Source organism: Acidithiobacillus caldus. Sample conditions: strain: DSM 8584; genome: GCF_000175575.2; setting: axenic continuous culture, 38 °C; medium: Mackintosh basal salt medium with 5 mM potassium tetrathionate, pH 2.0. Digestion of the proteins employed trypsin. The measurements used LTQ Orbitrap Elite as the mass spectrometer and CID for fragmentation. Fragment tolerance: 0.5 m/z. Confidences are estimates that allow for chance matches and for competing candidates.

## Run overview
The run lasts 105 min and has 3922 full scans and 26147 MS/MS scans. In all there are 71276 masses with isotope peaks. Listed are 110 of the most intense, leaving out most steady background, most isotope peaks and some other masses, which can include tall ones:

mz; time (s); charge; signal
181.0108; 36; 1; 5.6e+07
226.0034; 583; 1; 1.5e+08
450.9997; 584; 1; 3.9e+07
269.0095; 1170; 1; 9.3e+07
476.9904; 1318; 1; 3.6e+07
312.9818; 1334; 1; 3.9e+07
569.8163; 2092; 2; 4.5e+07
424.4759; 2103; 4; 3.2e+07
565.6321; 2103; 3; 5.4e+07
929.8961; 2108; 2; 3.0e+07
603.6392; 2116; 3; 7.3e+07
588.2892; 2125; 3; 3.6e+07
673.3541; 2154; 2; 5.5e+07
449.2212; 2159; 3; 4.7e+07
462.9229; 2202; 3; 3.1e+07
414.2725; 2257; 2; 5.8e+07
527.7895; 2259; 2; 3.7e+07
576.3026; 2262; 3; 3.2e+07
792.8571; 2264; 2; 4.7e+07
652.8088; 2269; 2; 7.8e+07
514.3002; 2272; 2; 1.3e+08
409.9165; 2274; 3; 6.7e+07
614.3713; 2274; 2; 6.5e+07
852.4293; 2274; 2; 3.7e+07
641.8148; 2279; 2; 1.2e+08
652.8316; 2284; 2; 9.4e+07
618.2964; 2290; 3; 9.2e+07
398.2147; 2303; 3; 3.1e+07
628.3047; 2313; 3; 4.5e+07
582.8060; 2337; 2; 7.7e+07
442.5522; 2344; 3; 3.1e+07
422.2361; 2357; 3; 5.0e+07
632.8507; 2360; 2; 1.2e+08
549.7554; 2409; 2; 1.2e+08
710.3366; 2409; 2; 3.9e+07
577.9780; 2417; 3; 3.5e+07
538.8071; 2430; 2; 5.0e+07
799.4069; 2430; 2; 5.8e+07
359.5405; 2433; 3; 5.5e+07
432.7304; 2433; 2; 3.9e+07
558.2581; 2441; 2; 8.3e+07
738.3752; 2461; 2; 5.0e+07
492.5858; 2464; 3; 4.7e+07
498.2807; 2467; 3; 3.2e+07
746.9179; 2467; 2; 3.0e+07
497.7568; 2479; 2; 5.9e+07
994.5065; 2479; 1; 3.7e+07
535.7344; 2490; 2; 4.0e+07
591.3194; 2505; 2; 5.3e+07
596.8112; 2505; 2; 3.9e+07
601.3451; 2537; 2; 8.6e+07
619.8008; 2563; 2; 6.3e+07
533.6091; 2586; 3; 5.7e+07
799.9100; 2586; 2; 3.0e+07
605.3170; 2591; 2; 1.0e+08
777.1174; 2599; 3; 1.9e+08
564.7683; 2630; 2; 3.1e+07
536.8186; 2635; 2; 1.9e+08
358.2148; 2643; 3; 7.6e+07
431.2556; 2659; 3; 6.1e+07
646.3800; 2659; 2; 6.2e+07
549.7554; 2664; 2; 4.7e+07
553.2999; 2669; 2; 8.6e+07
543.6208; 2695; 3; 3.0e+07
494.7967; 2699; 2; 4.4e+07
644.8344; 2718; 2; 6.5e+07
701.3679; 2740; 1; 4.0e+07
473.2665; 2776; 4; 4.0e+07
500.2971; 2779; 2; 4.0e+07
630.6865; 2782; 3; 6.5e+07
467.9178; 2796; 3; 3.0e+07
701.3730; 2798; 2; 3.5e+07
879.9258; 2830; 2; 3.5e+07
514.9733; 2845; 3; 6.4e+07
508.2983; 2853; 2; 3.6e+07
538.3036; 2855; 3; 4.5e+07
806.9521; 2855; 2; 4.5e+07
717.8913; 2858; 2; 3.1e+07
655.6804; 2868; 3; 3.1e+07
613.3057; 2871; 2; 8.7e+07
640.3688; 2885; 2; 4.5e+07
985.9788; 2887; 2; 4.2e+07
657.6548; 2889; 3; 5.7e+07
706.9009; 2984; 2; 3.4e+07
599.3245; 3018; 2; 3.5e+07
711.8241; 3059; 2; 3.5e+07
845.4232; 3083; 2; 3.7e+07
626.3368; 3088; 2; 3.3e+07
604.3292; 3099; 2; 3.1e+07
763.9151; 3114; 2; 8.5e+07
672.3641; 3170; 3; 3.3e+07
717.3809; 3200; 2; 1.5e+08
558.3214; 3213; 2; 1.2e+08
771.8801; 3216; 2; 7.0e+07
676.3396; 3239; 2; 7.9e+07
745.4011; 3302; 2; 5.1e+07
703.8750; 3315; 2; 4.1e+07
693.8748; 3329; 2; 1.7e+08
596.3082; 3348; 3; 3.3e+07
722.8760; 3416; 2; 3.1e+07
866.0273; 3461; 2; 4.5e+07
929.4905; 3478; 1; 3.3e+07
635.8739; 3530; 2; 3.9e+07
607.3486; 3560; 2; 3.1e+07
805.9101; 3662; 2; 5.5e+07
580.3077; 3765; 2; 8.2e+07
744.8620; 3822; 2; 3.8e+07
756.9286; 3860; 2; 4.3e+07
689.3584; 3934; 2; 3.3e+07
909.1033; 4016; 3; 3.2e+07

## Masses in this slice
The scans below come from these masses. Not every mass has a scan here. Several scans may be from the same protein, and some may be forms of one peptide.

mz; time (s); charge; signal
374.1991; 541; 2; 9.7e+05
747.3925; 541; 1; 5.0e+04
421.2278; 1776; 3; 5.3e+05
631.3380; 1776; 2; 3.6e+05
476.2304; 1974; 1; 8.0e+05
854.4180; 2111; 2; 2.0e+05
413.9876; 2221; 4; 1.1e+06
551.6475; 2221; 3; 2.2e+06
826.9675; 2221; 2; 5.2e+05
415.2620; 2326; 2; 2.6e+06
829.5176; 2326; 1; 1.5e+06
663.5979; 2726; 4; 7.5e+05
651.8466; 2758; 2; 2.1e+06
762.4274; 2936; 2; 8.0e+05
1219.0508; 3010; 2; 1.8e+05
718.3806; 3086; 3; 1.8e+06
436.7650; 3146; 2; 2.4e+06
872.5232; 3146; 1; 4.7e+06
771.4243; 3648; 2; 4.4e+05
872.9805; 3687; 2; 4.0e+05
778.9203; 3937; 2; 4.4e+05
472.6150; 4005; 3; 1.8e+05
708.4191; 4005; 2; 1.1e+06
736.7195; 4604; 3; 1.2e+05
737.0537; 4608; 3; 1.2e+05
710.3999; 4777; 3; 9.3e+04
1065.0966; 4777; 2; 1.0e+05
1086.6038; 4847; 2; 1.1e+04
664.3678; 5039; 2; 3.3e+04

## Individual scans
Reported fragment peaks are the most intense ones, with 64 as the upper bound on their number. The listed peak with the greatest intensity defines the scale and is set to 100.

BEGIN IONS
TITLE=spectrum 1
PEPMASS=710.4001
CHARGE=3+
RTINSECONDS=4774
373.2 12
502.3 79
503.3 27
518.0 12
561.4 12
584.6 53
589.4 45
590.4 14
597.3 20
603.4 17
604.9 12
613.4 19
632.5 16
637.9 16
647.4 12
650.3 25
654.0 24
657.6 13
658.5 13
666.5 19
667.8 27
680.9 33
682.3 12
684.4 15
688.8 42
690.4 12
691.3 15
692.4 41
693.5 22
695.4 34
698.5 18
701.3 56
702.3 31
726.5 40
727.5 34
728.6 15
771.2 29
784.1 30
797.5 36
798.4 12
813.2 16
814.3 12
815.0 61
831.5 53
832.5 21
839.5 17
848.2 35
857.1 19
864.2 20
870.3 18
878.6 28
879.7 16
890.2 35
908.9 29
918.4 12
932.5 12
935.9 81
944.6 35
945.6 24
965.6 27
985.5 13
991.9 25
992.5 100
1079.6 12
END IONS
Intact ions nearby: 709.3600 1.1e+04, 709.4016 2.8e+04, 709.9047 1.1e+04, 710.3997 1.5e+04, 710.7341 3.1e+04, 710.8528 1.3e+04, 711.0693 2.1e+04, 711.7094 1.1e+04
Fragment annotation: 373.2 (y3+ +LIK) | 502.3 (y4+ +E) | 589.4 (y5+ +S) | 831.5 (y7+ +EL) | 944.6 (y8+ +L) | 613.4 (b6+) | 726.5 (b7+ +I) | 797.5 (b8+ +A) | 985.5 (b10+ +GM) | 771.2 (b15++) | 935.9 (b18++ +SEL) | 992.5 (b19++ +I) | 584.6 (b12-H2O++) | 503.3 (y4+ isotope) | 590.4 (y5+ isotope) | 798.4 (b8+ isotope) | 832.5 (y7+ isotope) | 945.6 (y8+ isotope)
Suggested sequence: AEILDAIAGMTVLELSELIK
Confidence in the match: almost certain, 99%

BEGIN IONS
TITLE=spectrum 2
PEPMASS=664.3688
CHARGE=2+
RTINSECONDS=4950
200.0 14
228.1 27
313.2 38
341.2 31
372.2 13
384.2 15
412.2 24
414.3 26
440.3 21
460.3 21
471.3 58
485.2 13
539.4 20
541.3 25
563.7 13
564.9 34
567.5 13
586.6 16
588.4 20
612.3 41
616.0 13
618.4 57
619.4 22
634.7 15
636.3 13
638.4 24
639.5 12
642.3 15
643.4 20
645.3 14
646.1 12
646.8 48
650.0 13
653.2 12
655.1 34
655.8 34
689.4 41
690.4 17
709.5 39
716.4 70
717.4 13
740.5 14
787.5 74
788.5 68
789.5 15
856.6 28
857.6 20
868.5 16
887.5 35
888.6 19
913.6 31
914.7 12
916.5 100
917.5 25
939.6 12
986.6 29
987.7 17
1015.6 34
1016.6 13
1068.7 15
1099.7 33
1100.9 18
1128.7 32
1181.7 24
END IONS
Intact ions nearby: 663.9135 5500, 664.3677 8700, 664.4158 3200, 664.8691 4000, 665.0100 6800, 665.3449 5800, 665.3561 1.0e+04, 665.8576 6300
Fragment annotation: 460.3 (y4+) | 588.4 (y5+ +Q) | 716.4 (y7+ +GA) | 787.5 (y8+ +A) | 916.5 (y9+ +E) | 1015.6 (y10+ +V) | 1128.7 (y11+ +L) | 564.9 (y11++) | 200.0 (b2+ +AQ) | 313.2 (b3+ +L) | 412.2 (b4+ +V) | 541.3 (b5+ +E) | 612.3 (b6+ +A) | 740.5 (b8+ +GA) | 868.5 (b9+ +Q) | 939.6 (b10+ +A) | 1068.7 (b11+ +E) | 1181.7 (b12+ +I) | 642.3 (y6-NH3+) | 384.2 (a4+) | 655.1 (precursor-H2O++) | 717.4 (y7+ isotope) | 917.5 (y9+ isotope) | 1016.6 (y10+ isotope)
Suggested sequence: AQLVEAGAQAEIK
Confidence in the match: almost certain, 99%

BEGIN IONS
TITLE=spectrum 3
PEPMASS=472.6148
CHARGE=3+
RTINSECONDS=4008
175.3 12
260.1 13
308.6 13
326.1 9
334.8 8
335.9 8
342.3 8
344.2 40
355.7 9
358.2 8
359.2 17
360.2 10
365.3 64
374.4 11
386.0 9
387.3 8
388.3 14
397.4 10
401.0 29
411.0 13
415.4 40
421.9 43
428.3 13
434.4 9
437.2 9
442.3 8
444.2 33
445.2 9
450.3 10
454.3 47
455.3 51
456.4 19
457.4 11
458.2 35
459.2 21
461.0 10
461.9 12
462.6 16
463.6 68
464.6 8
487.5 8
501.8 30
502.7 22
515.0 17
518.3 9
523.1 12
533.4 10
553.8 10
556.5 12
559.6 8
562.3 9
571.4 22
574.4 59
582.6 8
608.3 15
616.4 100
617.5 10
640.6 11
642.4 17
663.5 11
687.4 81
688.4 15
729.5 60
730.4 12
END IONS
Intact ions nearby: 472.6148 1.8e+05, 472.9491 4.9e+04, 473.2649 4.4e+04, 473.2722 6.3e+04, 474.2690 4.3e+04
Fragment annotation: 388.3 (y3+ +IQK) | 574.4 (y5+ +DA) | 687.4 (y6+ +L) | 344.2 (y6++) | 401.0 (y7++ +L) | 616.4 (b5+) | 729.5 (b6+ +L) | 365.3 (b6++) | 421.9 (b7++ +L) | 515.0 (b9++ +DA) | 571.4 (b10++ +I) | 442.3 (y4-NH3+) | 358.2 (b3-NH3+) | 617.5 (b5+ isotope) | 688.4 (y6+ isotope) | 730.4 (b6+ isotope)
Suggested sequence: FVQQLLLDAIQK
Confidence in the match: almost certain, 99%

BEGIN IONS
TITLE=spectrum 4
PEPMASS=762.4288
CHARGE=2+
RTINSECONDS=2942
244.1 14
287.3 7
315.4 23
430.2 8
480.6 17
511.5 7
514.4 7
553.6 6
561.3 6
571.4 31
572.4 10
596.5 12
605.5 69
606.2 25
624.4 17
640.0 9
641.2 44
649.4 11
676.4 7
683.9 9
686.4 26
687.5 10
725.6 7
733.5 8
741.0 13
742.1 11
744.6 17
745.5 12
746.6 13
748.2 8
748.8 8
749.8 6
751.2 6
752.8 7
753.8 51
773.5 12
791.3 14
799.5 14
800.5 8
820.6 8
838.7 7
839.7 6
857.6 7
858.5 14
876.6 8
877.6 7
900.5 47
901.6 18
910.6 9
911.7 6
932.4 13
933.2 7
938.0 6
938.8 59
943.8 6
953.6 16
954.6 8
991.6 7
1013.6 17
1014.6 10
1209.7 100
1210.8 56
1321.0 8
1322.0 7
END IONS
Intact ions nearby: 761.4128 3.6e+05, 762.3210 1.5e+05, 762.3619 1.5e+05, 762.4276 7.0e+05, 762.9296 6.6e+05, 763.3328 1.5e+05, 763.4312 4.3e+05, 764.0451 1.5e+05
Fragment annotation: 514.4 (y6+) | 571.4 (y7+ +G) | 686.4 (y8+ +D) | 799.5 (y9+ +L) | 900.5 (y10+ +T) | 1013.6 (y11+ +I) | 1209.7 (y13+ +PV) | 605.5 (y13++) | 641.2 (y14++ +A) | 676.4 (y15++ +A) | 244.1 (b3+ +TAA) | 315.4 (b4+ +A) | 511.5 (b6+ +PV) | 624.4 (b7+ +I) | 725.6 (b8+ +T) | 838.7 (b9+ +L) | 953.6 (b10+ +D) | 820.6 (b9-H2O+) | 287.3 (a4+) | 596.5 (a7+ or y13-H2O++) | 753.8 (precursor-H2O++) | 572.4 (y7+ isotope) | 687.5 (y8+ isotope) | 800.5 (y9+ isotope) | 901.6 (y10+ isotope) | 954.6 (b10+ isotope) | 1014.6 (y11+ isotope) | 1210.8 (y13+ isotope)
Suggested sequence: TAAAPVITLDGPGGVGK
Confidence in the match: almost certain, 99%

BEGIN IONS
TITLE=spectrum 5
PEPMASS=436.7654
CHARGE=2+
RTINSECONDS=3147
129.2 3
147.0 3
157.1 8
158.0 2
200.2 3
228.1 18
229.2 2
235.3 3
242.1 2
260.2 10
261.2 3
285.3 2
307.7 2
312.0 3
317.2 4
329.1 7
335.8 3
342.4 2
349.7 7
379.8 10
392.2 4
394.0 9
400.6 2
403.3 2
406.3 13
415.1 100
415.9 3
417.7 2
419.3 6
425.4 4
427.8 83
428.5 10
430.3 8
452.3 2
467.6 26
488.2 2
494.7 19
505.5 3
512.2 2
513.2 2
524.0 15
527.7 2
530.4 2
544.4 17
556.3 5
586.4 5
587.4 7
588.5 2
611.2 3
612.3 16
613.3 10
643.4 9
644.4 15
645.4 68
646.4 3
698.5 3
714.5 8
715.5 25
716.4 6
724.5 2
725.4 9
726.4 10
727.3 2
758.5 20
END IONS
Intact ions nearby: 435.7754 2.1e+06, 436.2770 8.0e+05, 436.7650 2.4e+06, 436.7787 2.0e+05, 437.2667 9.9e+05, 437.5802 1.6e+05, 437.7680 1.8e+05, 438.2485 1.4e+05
Fragment annotation: 260.2 (y2+ +LK) | 317.2 (y3+ +G) | 430.3 (y4+ +L) | 544.4 (y5+ +N) | 645.4 (y6+ +T) | 758.5 (y7+ +I) | 379.8 (y7++) | 228.1 (b2+ +[+43.0058]-AI) | 329.1 (b3+ +T) | 556.3 (b5+ +NL) | 613.3 (b6+ +G) | 726.4 (b7+ +L) | 129.2 (y1-H2O+) | 698.5 (a7+) | 427.8 (precursor-H2O++) | 646.4 (y6+ isotope) | 727.3 (b7+ isotope)
Suggested sequence: [+43.0058]-AITNLGLK
Confidence in the match: highly likely, 90%

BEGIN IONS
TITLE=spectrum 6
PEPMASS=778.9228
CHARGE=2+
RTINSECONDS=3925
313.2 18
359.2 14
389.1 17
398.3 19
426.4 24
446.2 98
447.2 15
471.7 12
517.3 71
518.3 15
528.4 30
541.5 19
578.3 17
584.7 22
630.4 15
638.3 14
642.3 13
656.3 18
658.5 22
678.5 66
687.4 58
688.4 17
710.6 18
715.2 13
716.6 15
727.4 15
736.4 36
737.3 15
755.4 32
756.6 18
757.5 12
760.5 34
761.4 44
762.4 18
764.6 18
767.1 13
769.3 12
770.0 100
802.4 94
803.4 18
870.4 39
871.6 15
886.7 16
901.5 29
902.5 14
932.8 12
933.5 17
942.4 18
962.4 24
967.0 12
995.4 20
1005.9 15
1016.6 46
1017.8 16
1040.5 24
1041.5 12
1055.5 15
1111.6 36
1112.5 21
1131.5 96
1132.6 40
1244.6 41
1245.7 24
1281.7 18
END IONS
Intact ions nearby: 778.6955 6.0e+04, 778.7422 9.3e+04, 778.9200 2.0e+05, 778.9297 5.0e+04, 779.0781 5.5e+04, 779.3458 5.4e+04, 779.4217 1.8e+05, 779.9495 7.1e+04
Fragment annotation: 359.2 (y3+ +LAR) | 446.2 (y4+ +S) | 517.3 (y5+ +A) | 630.4 (y6+ +L) | 687.4 (y7+ +G) | 802.4 (y8+ +D) | 901.5 (y9+ +V) | 1016.6 (y10+ +D) | 1131.5 (y11+ +D) | 1244.6 (y12+ +L) | 658.5 (y13++ +A) | 715.2 (y14++ +L) | 313.2 (b4+) | 656.3 (b7+ +LDD) | 755.4 (b8+ +V) | 870.4 (b9+ +D) | 1040.5 (b11+ +GL) | 1111.6 (b12+ +A) | 638.3 (b7-H2O+) | 398.3 (a5+) | 727.4 (a8+) | 770.0 (precursor-H2O++) | 447.2 (y4+ isotope) | 518.3 (y5+ isotope) | 688.4 (y7+ isotope) | 803.4 (y8+ isotope) | 902.5 (y9+ isotope) | 1041.5 (b11+ isotope) | 1112.5 (b12+ isotope) | 1132.6 (y11+ isotope) | 1245.7 (y12+ isotope)
Suggested sequence: AGLALDDVDGLASLAR
Confidence in the match: almost certain, 99%

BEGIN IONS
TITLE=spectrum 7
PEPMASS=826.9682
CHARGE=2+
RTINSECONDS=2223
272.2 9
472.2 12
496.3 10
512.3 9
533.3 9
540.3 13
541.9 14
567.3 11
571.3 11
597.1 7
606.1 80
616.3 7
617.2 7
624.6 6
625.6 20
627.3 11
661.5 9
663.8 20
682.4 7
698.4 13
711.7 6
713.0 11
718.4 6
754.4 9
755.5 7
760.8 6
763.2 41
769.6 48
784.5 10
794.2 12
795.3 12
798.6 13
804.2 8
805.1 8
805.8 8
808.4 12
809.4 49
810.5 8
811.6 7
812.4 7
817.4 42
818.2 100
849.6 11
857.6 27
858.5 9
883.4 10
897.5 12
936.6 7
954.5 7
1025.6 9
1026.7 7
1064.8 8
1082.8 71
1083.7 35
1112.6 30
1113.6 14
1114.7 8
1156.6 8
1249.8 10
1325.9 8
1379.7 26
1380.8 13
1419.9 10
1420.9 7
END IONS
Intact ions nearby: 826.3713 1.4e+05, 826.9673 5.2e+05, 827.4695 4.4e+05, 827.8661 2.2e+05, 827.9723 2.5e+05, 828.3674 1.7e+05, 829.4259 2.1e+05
Fragment annotation: 533.3 (y5+) | 661.5 (y6+ +K) | 857.6 (y8+ +PV) | 1082.8 (y10+ +PK) | 541.9 (y10++) | 606.1 (y12++ +GA) | 1325.9 (y13+ +D) | 663.8 (y13++) | 713.0 (y14++ +V) | 769.6 (y15++ +L) | 571.3 (b6+) | 1249.8 (b12+) | 625.6 (b12++) | 1419.9 (b14+ +GI) | 597.1 (y12-H2O++) | 472.2 (a5+) | 818.2 (precursor-H2O++) | 858.5 (y8+ isotope) | 1083.7 (y10+ isotope) | 1420.9 (b14+ isotope)
Suggested sequence: DLVDGAPKPVKEGISK
Confidence in the match: almost certain, 99%

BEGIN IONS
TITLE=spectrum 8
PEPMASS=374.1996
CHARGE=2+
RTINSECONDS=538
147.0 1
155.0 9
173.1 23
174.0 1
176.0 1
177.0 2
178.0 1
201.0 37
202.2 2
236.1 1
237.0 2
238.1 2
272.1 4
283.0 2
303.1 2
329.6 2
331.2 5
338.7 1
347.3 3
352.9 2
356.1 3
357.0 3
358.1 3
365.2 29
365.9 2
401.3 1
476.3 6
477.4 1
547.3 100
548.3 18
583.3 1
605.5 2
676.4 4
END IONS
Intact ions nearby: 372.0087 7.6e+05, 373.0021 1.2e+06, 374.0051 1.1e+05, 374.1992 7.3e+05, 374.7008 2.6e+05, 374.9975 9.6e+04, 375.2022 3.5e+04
Fragment annotation: 347.3 (y3+ +SIK) | 476.3 (y4+ +E) | 547.3 (y5+ +A) | 676.4 (y6+ +E) | 201.0 (b2+ +AE) | 272.1 (b3+ +A) | 173.1 (a2+) | 365.2 (precursor-H2O++) | 477.4 (y4+ isotope) | 548.3 (y5+ isotope)
Suggested sequence: AEAESIK
Confidence in the match: almost certain, 98%

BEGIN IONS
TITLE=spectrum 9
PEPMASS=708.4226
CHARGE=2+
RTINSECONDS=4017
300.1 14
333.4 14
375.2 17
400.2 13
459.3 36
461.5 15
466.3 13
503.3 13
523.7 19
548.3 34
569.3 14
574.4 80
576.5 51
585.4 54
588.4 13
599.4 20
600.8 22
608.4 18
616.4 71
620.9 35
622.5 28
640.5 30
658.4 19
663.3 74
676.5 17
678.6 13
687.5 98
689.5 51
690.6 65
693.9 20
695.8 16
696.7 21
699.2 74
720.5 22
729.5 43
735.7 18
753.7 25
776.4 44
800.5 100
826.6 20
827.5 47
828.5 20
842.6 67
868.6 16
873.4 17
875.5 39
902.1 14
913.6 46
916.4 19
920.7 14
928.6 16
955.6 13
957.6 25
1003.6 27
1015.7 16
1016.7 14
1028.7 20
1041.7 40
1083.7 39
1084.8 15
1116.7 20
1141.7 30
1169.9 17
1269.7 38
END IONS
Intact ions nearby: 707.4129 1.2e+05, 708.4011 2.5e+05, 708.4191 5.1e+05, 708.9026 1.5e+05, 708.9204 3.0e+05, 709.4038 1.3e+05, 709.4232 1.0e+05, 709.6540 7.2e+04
Same neutral mass as scan 3, in a different charge state and at about the same time. The peaks in common include scan 3's b5+, b6+, y5+ and y6+.
Fragment annotation: 459.3 (y4+) | 574.4 (y5+ +D) | 687.5 (y6+ +L) | 800.5 (y7+ +L) | 913.6 (y8+ +L) | 1041.7 (y9+ +Q) | 585.4 (y10++ +Q) | 375.2 (b3+ +FVQ) | 503.3 (b4+ +Q) | 616.4 (b5+ +L) | 729.5 (b6+ +L) | 842.6 (b7+ +L) | 957.6 (b8+ +D) | 1028.7 (b9+ +A) | 1141.7 (b10+ +I) | 1269.7 (b11+ +Q) | 599.4 (b5-NH3+) | 588.4 (a5+) | 699.2 (precursor-H2O++)
Suggested sequence: FVQQLLLDAIQK
Confidence in the match: almost certain, 99%

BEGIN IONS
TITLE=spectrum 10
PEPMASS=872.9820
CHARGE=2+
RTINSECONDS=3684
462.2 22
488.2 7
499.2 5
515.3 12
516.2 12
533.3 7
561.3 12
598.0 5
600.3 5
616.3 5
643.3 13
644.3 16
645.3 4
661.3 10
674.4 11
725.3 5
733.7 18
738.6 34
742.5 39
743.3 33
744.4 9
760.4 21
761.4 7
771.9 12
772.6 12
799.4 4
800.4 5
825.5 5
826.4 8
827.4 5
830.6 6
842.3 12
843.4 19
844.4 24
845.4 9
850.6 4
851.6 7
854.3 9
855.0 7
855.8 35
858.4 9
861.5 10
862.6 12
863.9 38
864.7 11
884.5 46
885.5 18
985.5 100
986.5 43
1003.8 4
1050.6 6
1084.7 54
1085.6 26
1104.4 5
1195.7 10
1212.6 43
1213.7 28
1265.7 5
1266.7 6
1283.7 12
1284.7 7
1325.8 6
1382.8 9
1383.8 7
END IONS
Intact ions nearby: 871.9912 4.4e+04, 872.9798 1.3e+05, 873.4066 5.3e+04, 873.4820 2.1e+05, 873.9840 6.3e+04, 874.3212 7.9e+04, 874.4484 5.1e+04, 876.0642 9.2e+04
Fragment annotation: 462.2 (y4+) | 561.3 (y5+ +V) | 674.4 (y6+ +L) | 884.5 (y8+ +PI) | 985.5 (y9+ +T) | 1084.7 (y10+ +V) | 1212.6 (y11+ +Q) | 1325.8 (y12+ +L) | 1382.8 (y13+ +G) | 799.4 (y15++ +NT) | 533.3 (b5+) | 661.3 (b6+ +Q) | 760.4 (b7+ +V) | 861.5 (b8+ +T) | 1283.7 (b12+) | 1195.7 (y11-NH3+) | 515.3 (b5-H2O+) | 516.2 (b5-NH3+) | 643.3 (b6-H2O+) | 644.3 (b6-NH3+) | 843.4 (b8-H2O+) | 844.4 (b8-NH3+) | 1265.7 (b12-H2O+) | 1266.7 (b12-NH3+) | 742.5 (y14++ or b7-H2O+) | 863.9 (precursor-H2O++) | 645.3 (b6-NH3+ isotope) | 761.4 (b7+ isotope) | 845.4 (b8-NH3+ isotope) | 885.5 (y8+ isotope) | 986.5 (y9+ isotope) | 1085.6 (y10+ isotope) | 1213.7 (y11+ isotope) | 1284.7 (b12+ isotope) | 1383.8 (y13+ isotope)
Suggested sequence: FNTGLQVTPILVEADK
Confidence in the match: almost certain, 99%

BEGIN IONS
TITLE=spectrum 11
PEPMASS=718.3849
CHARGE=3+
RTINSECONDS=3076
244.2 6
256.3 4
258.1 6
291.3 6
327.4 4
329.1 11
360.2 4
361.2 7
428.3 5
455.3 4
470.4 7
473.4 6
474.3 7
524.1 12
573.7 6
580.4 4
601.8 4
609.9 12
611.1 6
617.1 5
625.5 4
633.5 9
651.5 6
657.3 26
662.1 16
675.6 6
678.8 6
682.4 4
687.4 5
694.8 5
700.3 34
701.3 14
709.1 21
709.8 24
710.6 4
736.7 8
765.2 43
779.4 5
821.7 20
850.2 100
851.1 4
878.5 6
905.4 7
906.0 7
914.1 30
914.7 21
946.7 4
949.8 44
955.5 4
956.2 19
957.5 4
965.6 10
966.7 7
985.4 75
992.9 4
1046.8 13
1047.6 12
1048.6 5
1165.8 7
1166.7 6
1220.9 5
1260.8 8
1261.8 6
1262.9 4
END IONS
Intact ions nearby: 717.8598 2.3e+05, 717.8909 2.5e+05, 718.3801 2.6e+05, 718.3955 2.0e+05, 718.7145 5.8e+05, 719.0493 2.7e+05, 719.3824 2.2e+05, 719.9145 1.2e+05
Fragment annotation: 244.2 (y2+ +PK) | 473.4 (y4+ +ND) | 657.3 (y6+ +LA) | 329.1 (y6++) | 678.8 (y12++) | 736.7 (y13++ +D) | 765.2 (y14++ +G) | 821.7 (y15++ +L) | 850.2 (y16++ +G) | 914.1 (y17++ +Q) | 609.9 (y17+++) | 949.8 (y18++ +A) | 633.5 (y18+++) | 985.4 (y19++ +A) | 256.3 (b3+ +ALA) | 625.5 (b7+) | 682.4 (b8+ +G) | 955.5 (b19++) | 779.4 (b9-H2O+)
Suggested sequence: ALAAQGLGDEATLRELANDPK
Confidence in the match: almost certain, 99%

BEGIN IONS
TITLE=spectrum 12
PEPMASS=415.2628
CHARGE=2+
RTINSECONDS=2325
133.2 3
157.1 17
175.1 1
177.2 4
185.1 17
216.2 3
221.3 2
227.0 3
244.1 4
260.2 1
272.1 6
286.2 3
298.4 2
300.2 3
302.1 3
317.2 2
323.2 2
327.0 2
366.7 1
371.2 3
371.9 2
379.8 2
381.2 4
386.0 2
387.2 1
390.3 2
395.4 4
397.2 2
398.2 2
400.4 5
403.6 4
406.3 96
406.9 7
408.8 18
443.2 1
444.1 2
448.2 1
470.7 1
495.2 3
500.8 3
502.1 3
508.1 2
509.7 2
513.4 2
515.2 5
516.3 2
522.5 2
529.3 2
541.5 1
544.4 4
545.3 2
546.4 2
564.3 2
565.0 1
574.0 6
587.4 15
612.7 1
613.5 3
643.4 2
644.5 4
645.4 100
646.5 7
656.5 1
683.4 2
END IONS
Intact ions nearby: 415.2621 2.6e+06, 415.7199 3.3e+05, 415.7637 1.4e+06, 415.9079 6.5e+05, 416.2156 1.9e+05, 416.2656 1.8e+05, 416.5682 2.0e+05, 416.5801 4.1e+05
Compared with scan 5, the neutral mass is about 43.01 Da lighter. Recurring here: that scan's y3+, y5+ and y6+. Moved by the same mass: that scan's b2+ to 185.1, b3+ to 286.2, b5+ to 513.4.
Fragment annotation: 317.2 (y3+ +GLK) | 544.4 (y5+ +NL) | 645.4 (y6+ +T) | 185.1 (b2+ +AI) | 286.2 (b3+ +T) | 513.4 (b5+ +NL) | 495.2 (b5-H2O+) | 157.1 (a2+) | 406.3 (precursor-H2O++) | 545.3 (y5+ isotope) | 646.5 (y6+ isotope)
Suggested sequence: AITNLGLK
Confidence in the match: almost certain, 99%

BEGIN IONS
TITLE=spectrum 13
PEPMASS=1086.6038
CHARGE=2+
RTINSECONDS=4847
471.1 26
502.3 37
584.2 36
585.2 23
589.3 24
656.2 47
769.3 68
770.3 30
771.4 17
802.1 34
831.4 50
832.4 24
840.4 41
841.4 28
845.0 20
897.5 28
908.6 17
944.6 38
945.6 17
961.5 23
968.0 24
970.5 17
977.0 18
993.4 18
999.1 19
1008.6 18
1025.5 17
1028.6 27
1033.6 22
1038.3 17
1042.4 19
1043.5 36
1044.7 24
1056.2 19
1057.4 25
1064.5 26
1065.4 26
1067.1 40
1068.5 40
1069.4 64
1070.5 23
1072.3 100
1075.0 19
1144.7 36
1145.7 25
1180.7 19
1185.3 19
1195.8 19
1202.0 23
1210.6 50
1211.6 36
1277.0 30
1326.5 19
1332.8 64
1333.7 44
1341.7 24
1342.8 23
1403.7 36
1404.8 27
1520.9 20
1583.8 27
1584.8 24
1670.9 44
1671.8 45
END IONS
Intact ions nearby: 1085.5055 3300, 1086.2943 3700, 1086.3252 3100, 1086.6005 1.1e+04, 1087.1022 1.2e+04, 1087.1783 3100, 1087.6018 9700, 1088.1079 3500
Relative to scan 1, this peptide measures about 43.01 Da heavier. Recurring here: that scan's y4+, y5+, y7+ and y8+. Shifted by that mass: that scan's b6+ to 656.2, b7+ to 769.3, b8+ to 840.4, b10+ to 1028.6.
Fragment annotation: 502.3 (y4+) | 589.3 (y5+ +S) | 831.4 (y7+ +EL) | 944.6 (y8+ +L) | 1043.5 (y9+ +V) | 1144.7 (y10+ +T) | 1332.8 (y12+ +GM) | 1403.7 (y13+ +A) | 908.6 (y17++) | 585.2 (b5+) | 656.2 (b6+ +A) | 769.3 (b7+ +I) | 840.4 (b8+ +A) | 897.5 (b9+ +G) | 1028.6 (b10+ +M) | 1341.7 (b13+ +TVL) | 1583.8 (b15+ +EL) | 1670.9 (b16+ +S) | 1025.5 (y9-H2O+) | 1210.6 (b12-H2O+) | 770.3 (b7+ isotope) | 832.4 (y7+ isotope) | 841.4 (b8+ isotope) | 945.6 (y8+ isotope) | 1044.7 (y9+ isotope) | 1145.7 (y10+ isotope) | 1211.6 (b12-H2O+ isotope) | 1333.7 (y12+ isotope) | 1342.8 (b13+ isotope) | 1404.8 (y13+ isotope) | 1584.8 (b15+ isotope) | 1671.8 (b16+ isotope)
Suggested sequence: [+43.0058]-AEILDAIAGMTVLELSELIK
Confidence in the match: highly likely, 85%

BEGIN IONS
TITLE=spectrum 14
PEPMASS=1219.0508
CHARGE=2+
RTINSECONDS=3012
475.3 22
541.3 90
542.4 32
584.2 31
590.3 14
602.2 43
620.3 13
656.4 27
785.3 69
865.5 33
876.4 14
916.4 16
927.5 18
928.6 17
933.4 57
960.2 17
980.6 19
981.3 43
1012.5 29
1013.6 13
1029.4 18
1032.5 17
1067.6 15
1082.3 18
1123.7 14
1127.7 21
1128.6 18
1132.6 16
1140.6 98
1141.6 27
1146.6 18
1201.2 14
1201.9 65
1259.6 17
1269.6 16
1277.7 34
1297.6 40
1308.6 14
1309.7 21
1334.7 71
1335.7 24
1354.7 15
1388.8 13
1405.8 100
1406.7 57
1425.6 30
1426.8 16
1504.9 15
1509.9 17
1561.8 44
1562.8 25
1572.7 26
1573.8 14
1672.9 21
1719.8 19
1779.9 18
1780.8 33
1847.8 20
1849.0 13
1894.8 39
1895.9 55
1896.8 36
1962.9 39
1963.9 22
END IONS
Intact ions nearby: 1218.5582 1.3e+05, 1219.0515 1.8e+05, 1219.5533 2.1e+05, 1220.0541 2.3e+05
Fragment annotation: 541.3 (y5+) | 656.4 (y6+ +D) | 927.5 (y9+ +GVD) | 1127.7 (y11+ +AE) | 785.3 (y15++) | 916.4 (y17++ +FD) | 1308.6 (b12+) | 1779.9 (b17+) | 1894.8 (b18+ +D) | 980.6 (b9+ or y18++) | 542.4 (y5+ isotope) | 1128.6 (y11+ isotope) | 1895.9 (b18+ isotope)
Suggested sequence: SGESDEFDLGRDAEGVDDAPVVR at M+2
Confidence in the match: more likely than not, 70%

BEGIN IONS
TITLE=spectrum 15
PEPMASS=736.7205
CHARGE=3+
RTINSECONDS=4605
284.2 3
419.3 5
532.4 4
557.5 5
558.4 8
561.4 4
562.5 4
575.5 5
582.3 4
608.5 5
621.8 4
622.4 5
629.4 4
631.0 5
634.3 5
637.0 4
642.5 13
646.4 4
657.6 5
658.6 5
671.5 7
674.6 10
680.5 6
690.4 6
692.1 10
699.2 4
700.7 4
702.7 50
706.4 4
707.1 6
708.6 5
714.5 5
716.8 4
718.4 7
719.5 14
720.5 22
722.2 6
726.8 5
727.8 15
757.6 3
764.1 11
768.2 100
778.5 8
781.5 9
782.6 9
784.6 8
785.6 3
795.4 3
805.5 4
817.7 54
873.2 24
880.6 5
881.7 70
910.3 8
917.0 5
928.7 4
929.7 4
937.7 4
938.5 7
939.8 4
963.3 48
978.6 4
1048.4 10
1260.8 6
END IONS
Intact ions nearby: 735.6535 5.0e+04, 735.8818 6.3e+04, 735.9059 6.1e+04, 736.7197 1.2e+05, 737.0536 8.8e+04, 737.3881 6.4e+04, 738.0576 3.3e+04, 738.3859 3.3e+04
Fragment annotation: 419.3 (y3+ +IMR) | 532.4 (y4+ +I) | 702.7 (y12++) | 768.2 (y13++ +M) | 817.7 (y14++ +V) | 881.7 (y15++ +Q) | 963.3 (y16++ +Y) | 642.5 (y16+++) | 1048.4 (y18++ +GL) | 284.2 (b3+ +IGL) | 575.5 (b5+ +YQ) | 805.5 (b7+ +VM) | 781.5 (b14++) | 558.4 (b5-NH3+)
Suggested sequence: IGLYQVMPVSDAMRDIIMR
Confidence in the match: almost certain, 99%

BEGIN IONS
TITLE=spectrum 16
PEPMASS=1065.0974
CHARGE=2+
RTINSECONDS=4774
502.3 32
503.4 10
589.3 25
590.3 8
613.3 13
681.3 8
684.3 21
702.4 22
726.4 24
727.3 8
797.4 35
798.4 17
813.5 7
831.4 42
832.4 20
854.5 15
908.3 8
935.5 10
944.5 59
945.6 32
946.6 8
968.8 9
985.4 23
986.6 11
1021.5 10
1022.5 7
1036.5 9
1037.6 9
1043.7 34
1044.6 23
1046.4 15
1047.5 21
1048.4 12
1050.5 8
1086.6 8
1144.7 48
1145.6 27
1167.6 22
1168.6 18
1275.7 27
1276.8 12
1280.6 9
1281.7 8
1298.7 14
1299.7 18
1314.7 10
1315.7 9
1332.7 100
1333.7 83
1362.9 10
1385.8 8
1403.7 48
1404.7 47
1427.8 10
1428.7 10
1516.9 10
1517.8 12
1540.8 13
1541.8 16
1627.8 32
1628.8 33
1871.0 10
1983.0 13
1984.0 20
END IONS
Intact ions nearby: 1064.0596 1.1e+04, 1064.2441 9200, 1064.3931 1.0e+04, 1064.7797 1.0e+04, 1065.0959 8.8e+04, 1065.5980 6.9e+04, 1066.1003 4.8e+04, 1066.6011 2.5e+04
Same neutral mass as scan 1, in a different charge state and at about the same time. The peaks in common include that scan's b6+, b7+, b8+, b10+, y4+, y5+, y7+ and y8+.
Fragment annotation: 502.3 (y4+) | 589.3 (y5+ +S) | 702.4 (y6+ +L) | 831.4 (y7+ +E) | 944.5 (y8+ +L) | 1043.7 (y9+ +V) | 1144.7 (y10+ +T) | 1275.7 (y11+ +M) | 1332.7 (y12+ +G) | 1403.7 (y13+ +A) | 1516.9 (y14+ +I) | 613.3 (b6+) | 726.4 (b7+ +I) | 797.4 (b8+ +A) | 854.5 (b9+ +G) | 985.4 (b10+ +M) | 1086.6 (b11+ +T) | 1298.7 (b13+ +VL) | 1427.8 (b14+ +E) | 1540.8 (b15+ +L) | 1627.8 (b16+ +S) | 1983.0 (b19+ +ELI) | 684.3 (y6-H2O+) | 813.5 (y7-H2O+) | 1314.7 (y12-H2O+) | 1385.8 (y13-H2O+) | 1167.6 (b12-H2O+) | 1280.6 (b13-H2O+) | 503.4 (y4+ isotope) | 590.3 (y5+ isotope) | 727.3 (b7+ isotope) | 798.4 (b8+ isotope) | 832.4 (y7+ isotope) | 945.6 (y8+ isotope) | 986.6 (b10+ isotope) | 1044.6 (y9+ isotope) | 1145.6 (y10+ isotope) | 1168.6 (b12-H2O+ isotope) | 1276.8 (y11+ isotope) | 1281.7 (b13-H2O+ isotope) | 1333.7 (y12+ isotope) | 1404.7 (y13+ isotope) | 1428.7 (b14+ isotope) | 1517.8 (y14+ isotope) | 1628.8 (b16+ isotope) | 1984.0 (b19+ isotope)
Suggested sequence: AEILDAIAGMTVLELSELIK
Confidence in the match: almost certain, 99%

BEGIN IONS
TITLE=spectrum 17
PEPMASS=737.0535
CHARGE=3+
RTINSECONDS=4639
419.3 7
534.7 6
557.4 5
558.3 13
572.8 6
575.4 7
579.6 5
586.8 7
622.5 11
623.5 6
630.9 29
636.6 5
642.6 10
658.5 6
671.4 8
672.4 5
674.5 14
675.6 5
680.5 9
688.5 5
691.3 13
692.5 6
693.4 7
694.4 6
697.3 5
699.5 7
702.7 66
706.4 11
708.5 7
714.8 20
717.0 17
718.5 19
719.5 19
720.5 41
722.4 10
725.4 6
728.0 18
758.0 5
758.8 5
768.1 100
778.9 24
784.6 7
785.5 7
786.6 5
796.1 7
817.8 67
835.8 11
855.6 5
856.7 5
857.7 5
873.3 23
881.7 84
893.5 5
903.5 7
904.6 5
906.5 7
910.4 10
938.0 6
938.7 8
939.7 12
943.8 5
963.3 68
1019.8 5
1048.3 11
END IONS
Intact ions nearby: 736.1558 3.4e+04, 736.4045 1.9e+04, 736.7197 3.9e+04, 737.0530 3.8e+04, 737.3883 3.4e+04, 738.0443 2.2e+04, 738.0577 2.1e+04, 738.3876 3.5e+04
Fragment annotation: 702.7 (y12++) | 768.1 (y13++ +M) | 817.8 (y14++ +V) | 881.7 (y15++ +Q) | 963.3 (y16++ +Y) | 642.6 (y16+++) | 1048.3 (y18++ +GL) | 575.4 (b5+) | 674.5 (b6+ +V) | 557.4 (b5-H2O+) | 558.3 (b5-NH3+) | 675.6 (b6+ isotope)
Suggested sequence: IGLYQVMPVSDAMRDIIMR at M+1
Confidence in the match: highly likely, 90%

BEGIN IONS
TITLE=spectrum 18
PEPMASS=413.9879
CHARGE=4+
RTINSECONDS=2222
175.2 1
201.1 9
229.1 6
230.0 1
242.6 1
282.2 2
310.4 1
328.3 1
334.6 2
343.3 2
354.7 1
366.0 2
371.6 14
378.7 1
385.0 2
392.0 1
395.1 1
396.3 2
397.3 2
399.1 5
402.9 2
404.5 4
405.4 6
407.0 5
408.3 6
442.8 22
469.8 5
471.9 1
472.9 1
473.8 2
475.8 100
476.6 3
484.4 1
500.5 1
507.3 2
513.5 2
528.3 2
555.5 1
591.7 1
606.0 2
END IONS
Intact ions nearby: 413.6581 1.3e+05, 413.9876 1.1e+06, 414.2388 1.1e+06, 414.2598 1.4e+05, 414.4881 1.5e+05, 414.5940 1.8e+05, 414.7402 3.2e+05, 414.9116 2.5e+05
Fragment annotation: 442.8 (y13+++) | 475.8 (y14+++ +V) | 229.1 (b2+ +DL) | 201.1 (a2+)
Suggested sequence: DLVDGAPKPVKEGISK
Confidence in the match: highly likely, 95%

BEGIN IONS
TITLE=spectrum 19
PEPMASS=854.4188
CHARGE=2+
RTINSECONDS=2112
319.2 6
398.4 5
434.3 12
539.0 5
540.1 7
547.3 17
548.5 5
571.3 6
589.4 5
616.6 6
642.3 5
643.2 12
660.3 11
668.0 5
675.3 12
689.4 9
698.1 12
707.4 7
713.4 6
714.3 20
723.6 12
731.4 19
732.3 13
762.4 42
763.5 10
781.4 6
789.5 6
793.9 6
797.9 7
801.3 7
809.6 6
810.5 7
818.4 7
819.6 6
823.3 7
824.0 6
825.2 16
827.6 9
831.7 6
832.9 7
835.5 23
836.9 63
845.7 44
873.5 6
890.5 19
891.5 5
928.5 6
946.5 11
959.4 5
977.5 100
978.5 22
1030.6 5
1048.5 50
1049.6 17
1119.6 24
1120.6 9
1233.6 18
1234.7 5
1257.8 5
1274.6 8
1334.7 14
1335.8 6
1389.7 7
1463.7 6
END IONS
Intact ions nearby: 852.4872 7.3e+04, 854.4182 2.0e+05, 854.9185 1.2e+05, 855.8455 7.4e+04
Fragment annotation: 319.2 (y3+ +TAK) | 434.3 (y4+ +D) | 547.3 (y5+ +L) | 675.3 (y6+ +Q) | 762.4 (y7+ +S) | 890.5 (y8+ +Q) | 977.5 (y9+ +S) | 1048.5 (y10+ +A) | 1119.6 (y11+ +A) | 1233.6 (y12+ +N) | 1334.7 (y13+ +T) | 668.0 (y13++) | 1463.7 (y14+ +E) | 797.9 (y15++ +M) | 589.4 (b5+) | 660.3 (b6+ +A) | 731.4 (b7+ +A) | 818.4 (b8+ +S) | 946.5 (b9+ +Q) | 1274.6 (b12+ +SQL) | 1389.7 (b13+ +D) | 873.5 (y8-NH3+) | 1030.6 (y10-H2O+) | 571.3 (b5-H2O+) | 642.3 (b6-H2O+) | 643.2 (b6-NH3+) | 713.4 (b7-H2O+) | 714.3 (b7-NH3+) | 801.3 (b8-NH3+) | 928.5 (b9-H2O+) | 845.7 (precursor-H2O++) | 548.5 (y5+ isotope) | 763.5 (y7+ isotope) | 891.5 (y8+ isotope) | 978.5 (y9+ isotope) | 1049.6 (y10+ isotope) | 1120.6 (y11+ isotope) | 1234.7 (y12+ isotope) | 1335.8 (y13+ isotope)
Suggested sequence: LMETNAASQSQLDTAK
Confidence in the match: almost certain, 99%

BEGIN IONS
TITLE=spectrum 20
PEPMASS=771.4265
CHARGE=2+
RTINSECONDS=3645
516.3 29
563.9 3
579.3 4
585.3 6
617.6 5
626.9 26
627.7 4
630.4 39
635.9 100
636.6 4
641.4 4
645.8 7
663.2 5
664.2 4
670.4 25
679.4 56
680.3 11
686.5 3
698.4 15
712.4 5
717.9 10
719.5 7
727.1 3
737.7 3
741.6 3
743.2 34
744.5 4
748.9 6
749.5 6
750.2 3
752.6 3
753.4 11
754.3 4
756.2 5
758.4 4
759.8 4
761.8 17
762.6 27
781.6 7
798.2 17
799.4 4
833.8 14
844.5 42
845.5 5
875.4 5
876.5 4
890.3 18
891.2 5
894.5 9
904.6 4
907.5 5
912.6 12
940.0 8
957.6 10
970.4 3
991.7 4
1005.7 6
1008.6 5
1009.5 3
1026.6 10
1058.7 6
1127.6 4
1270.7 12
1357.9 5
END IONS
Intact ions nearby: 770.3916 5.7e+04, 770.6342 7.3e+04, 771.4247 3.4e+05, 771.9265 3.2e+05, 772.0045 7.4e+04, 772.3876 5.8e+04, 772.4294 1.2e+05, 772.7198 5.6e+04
Fragment annotation: 516.3 (y4+) | 630.4 (y5+ +N) | 844.5 (y7+ +TL) | 957.6 (y8+ +L) | 1058.7 (y9+ +T) | 1270.7 (y11+ +PD) | 635.9 (y11++) | 1357.9 (y12+ +S) | 679.4 (y12++) | 585.3 (b6+) | 698.4 (b7+ +L) | 799.4 (b8+ +T) | 912.6 (b9+ +L) | 1026.6 (b10+ +N) | 626.9 (y11-H2O++) | 894.5 (b9-H2O+) | 1008.6 (b10-H2O+) | 670.4 (a7+ or y12-H2O++) | 762.6 (precursor-H2O++) | 845.5 (y7+ isotope)
Suggested sequence: ALSPDTLTLNPMLR
Confidence in the match: almost certain, 99%

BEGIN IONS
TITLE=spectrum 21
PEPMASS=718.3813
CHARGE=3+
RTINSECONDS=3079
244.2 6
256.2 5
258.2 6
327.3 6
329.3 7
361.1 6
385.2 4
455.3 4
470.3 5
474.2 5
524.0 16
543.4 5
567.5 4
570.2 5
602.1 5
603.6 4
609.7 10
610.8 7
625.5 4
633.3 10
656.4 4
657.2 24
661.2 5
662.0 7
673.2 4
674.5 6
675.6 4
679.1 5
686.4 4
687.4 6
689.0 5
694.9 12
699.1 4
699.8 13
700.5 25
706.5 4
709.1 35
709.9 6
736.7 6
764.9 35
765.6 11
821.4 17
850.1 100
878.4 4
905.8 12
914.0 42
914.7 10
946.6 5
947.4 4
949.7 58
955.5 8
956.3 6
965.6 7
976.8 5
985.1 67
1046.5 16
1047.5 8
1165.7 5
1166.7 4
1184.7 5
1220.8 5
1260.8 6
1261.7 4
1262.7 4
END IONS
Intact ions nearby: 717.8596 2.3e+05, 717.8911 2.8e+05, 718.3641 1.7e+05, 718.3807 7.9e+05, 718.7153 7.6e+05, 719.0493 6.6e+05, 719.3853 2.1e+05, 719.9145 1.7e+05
The same precursor as scan 11 and at about the same time. The peaks in common include that scan's y13++, y14++, y15++, y16++, y17++, y17+++, y18++ and y19++.
Fragment annotation: 244.2 (y2+ +PK) | 679.1 (y12++) | 736.7 (y13++ +D) | 764.9 (y14++ +G) | 821.4 (y15++ +L) | 850.1 (y16++ +G) | 914.0 (y17++ +Q) | 609.7 (y17+++) | 949.7 (y18++ +A) | 985.1 (y19++ +A) | 694.9 (y20+++ +L) | 256.2 (b3+ +ALA) | 327.3 (b4+ +A) | 625.5 (b7+ +QGL) | 955.5 (b19++) | 905.8 (y17-NH3++) | 657.2 (y6+ or y19+++)
Suggested sequence: ALAAQGLGDEATLRELANDPK
Confidence in the match: almost certain, 99%

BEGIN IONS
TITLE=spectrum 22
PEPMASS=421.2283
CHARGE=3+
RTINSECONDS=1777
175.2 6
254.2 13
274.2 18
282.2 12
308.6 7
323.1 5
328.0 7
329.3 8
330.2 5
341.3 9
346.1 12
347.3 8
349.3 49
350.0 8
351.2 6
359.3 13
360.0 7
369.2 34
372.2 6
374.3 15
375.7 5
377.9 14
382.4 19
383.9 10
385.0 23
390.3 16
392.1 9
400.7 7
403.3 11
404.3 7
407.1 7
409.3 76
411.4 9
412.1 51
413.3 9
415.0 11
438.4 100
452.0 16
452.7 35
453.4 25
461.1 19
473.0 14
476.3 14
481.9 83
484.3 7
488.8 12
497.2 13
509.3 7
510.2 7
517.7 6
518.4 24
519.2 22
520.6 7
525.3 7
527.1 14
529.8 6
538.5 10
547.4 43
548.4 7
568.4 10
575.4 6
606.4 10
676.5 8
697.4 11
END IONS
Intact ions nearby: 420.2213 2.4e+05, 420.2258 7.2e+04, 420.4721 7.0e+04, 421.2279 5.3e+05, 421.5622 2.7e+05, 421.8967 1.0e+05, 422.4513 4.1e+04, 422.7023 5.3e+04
Compared with scan 8, the neutral mass is about 514.28 Da heavier. Recurring here: that scan's y4+, y5+ and y6+.
Fragment annotation: 476.3 (y4+) | 547.4 (y5+ +A) | 676.5 (y6+ +E) | 374.3 (y7++ +A) | 438.4 (y8++ +K) | 481.9 (y9++ +S) | 538.5 (y10++ +I) | 282.2 (b3-H2O+) | 369.2 (b4-H2O+) | 497.2 (b5-H2O+) | 349.3 (b7-H2O++) | 548.4 (y5+ isotope)
Suggested sequence: EGISKAEAESIK
Confidence in the match: almost certain, 99%

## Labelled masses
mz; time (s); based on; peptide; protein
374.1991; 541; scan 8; AEAESIK; rplL
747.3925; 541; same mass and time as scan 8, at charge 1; AEAESIK; rplL
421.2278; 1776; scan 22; EGISKAEAESIK; rplL
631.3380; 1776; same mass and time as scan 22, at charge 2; EGISKAEAESIK; rplL
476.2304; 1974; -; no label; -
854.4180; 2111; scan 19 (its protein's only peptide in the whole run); LMETNAASQSQLDTAK; Efflux transporter periplasmic adaptor subunit (A0A1E7YVL3) (rests on one peptide)
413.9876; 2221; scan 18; DLVDGAPKPVKEGISK; rplL
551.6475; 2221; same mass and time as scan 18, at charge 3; DLVDGAPKPVKEGISK; rplL
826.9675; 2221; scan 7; DLVDGAPKPVKEGISK; rplL
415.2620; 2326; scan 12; AITNLGLK; rplL
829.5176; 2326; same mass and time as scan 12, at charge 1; AITNLGLK; rplL
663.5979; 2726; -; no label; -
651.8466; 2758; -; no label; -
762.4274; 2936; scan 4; TAAAPVITLDGPGGVGK; cmk
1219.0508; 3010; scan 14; SGESDEFDLGRDAEGVDDAPVVR at M+2 (uncertain); Type IV-A pilus assembly ATPase PilB (A0A1E7YSX0), if the peptide is right
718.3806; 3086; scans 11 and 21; ALAAQGLGDEATLRELANDPK; Type IV-A pilus assembly ATPase PilB (A0A1E7YSX0)
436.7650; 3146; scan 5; [+43.0058]-AITNLGLK; rplL
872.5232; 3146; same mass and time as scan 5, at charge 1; [+43.0058]-AITNLGLK; rplL
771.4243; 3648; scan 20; ALSPDTLTLNPMLR; Type IV-A pilus assembly ATPase PilB (A0A1E7YSX0)
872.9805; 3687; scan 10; FNTGLQVTPILVEADK; Type IV-A pilus assembly ATPase PilB (A0A1E7YSX0)
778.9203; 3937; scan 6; AGLALDDVDGLASLAR; cmk
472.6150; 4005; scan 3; FVQQLLLDAIQK; Type IV-A pilus assembly ATPase PilB (A0A1E7YSX0)
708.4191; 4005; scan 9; FVQQLLLDAIQK; Type IV-A pilus assembly ATPase PilB (A0A1E7YSX0)
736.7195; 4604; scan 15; IGLYQVMPVSDAMRDIIMR; Type IV-A pilus assembly ATPase PilB (A0A1E7YSX0)
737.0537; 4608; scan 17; IGLYQVMPVSDAMRDIIMR at M+1; Type IV-A pilus assembly ATPase PilB (A0A1E7YSX0)
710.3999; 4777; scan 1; AEILDAIAGMTVLELSELIK; rplL
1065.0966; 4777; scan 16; AEILDAIAGMTVLELSELIK; rplL
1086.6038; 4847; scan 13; [+43.0058]-AEILDAIAGMTVLELSELIK; rplL
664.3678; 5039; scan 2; AQLVEAGAQAEIK; rplL

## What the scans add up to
- Scans 1, 2, 5, 7, 8, 12, 13, 16, 18 and 22: 6 peptides of Large ribosomal subunit protein bL12 (rplL, A0A1E7YXN8). These scans cover residues 6-25, 83-90 and 94-129 of its 129 residues.
- Scans 3, 9, 10, 11, 15, 17, 20 and 21: 5 peptides of Type IV-A pilus assembly ATPase PilB (BAE30_13115, A0A1E7YSX0). These scans cover residues 2-36, 123-138, 188-199 and 507-525 of its 568 residues. Scan 14 may belong here too.
- Scans 4 and 6: 2 peptides of Cytidylate kinase (cmk, A0A1E7YN10). These scans cover residues 2-18 and 50-65 of its 235 residues.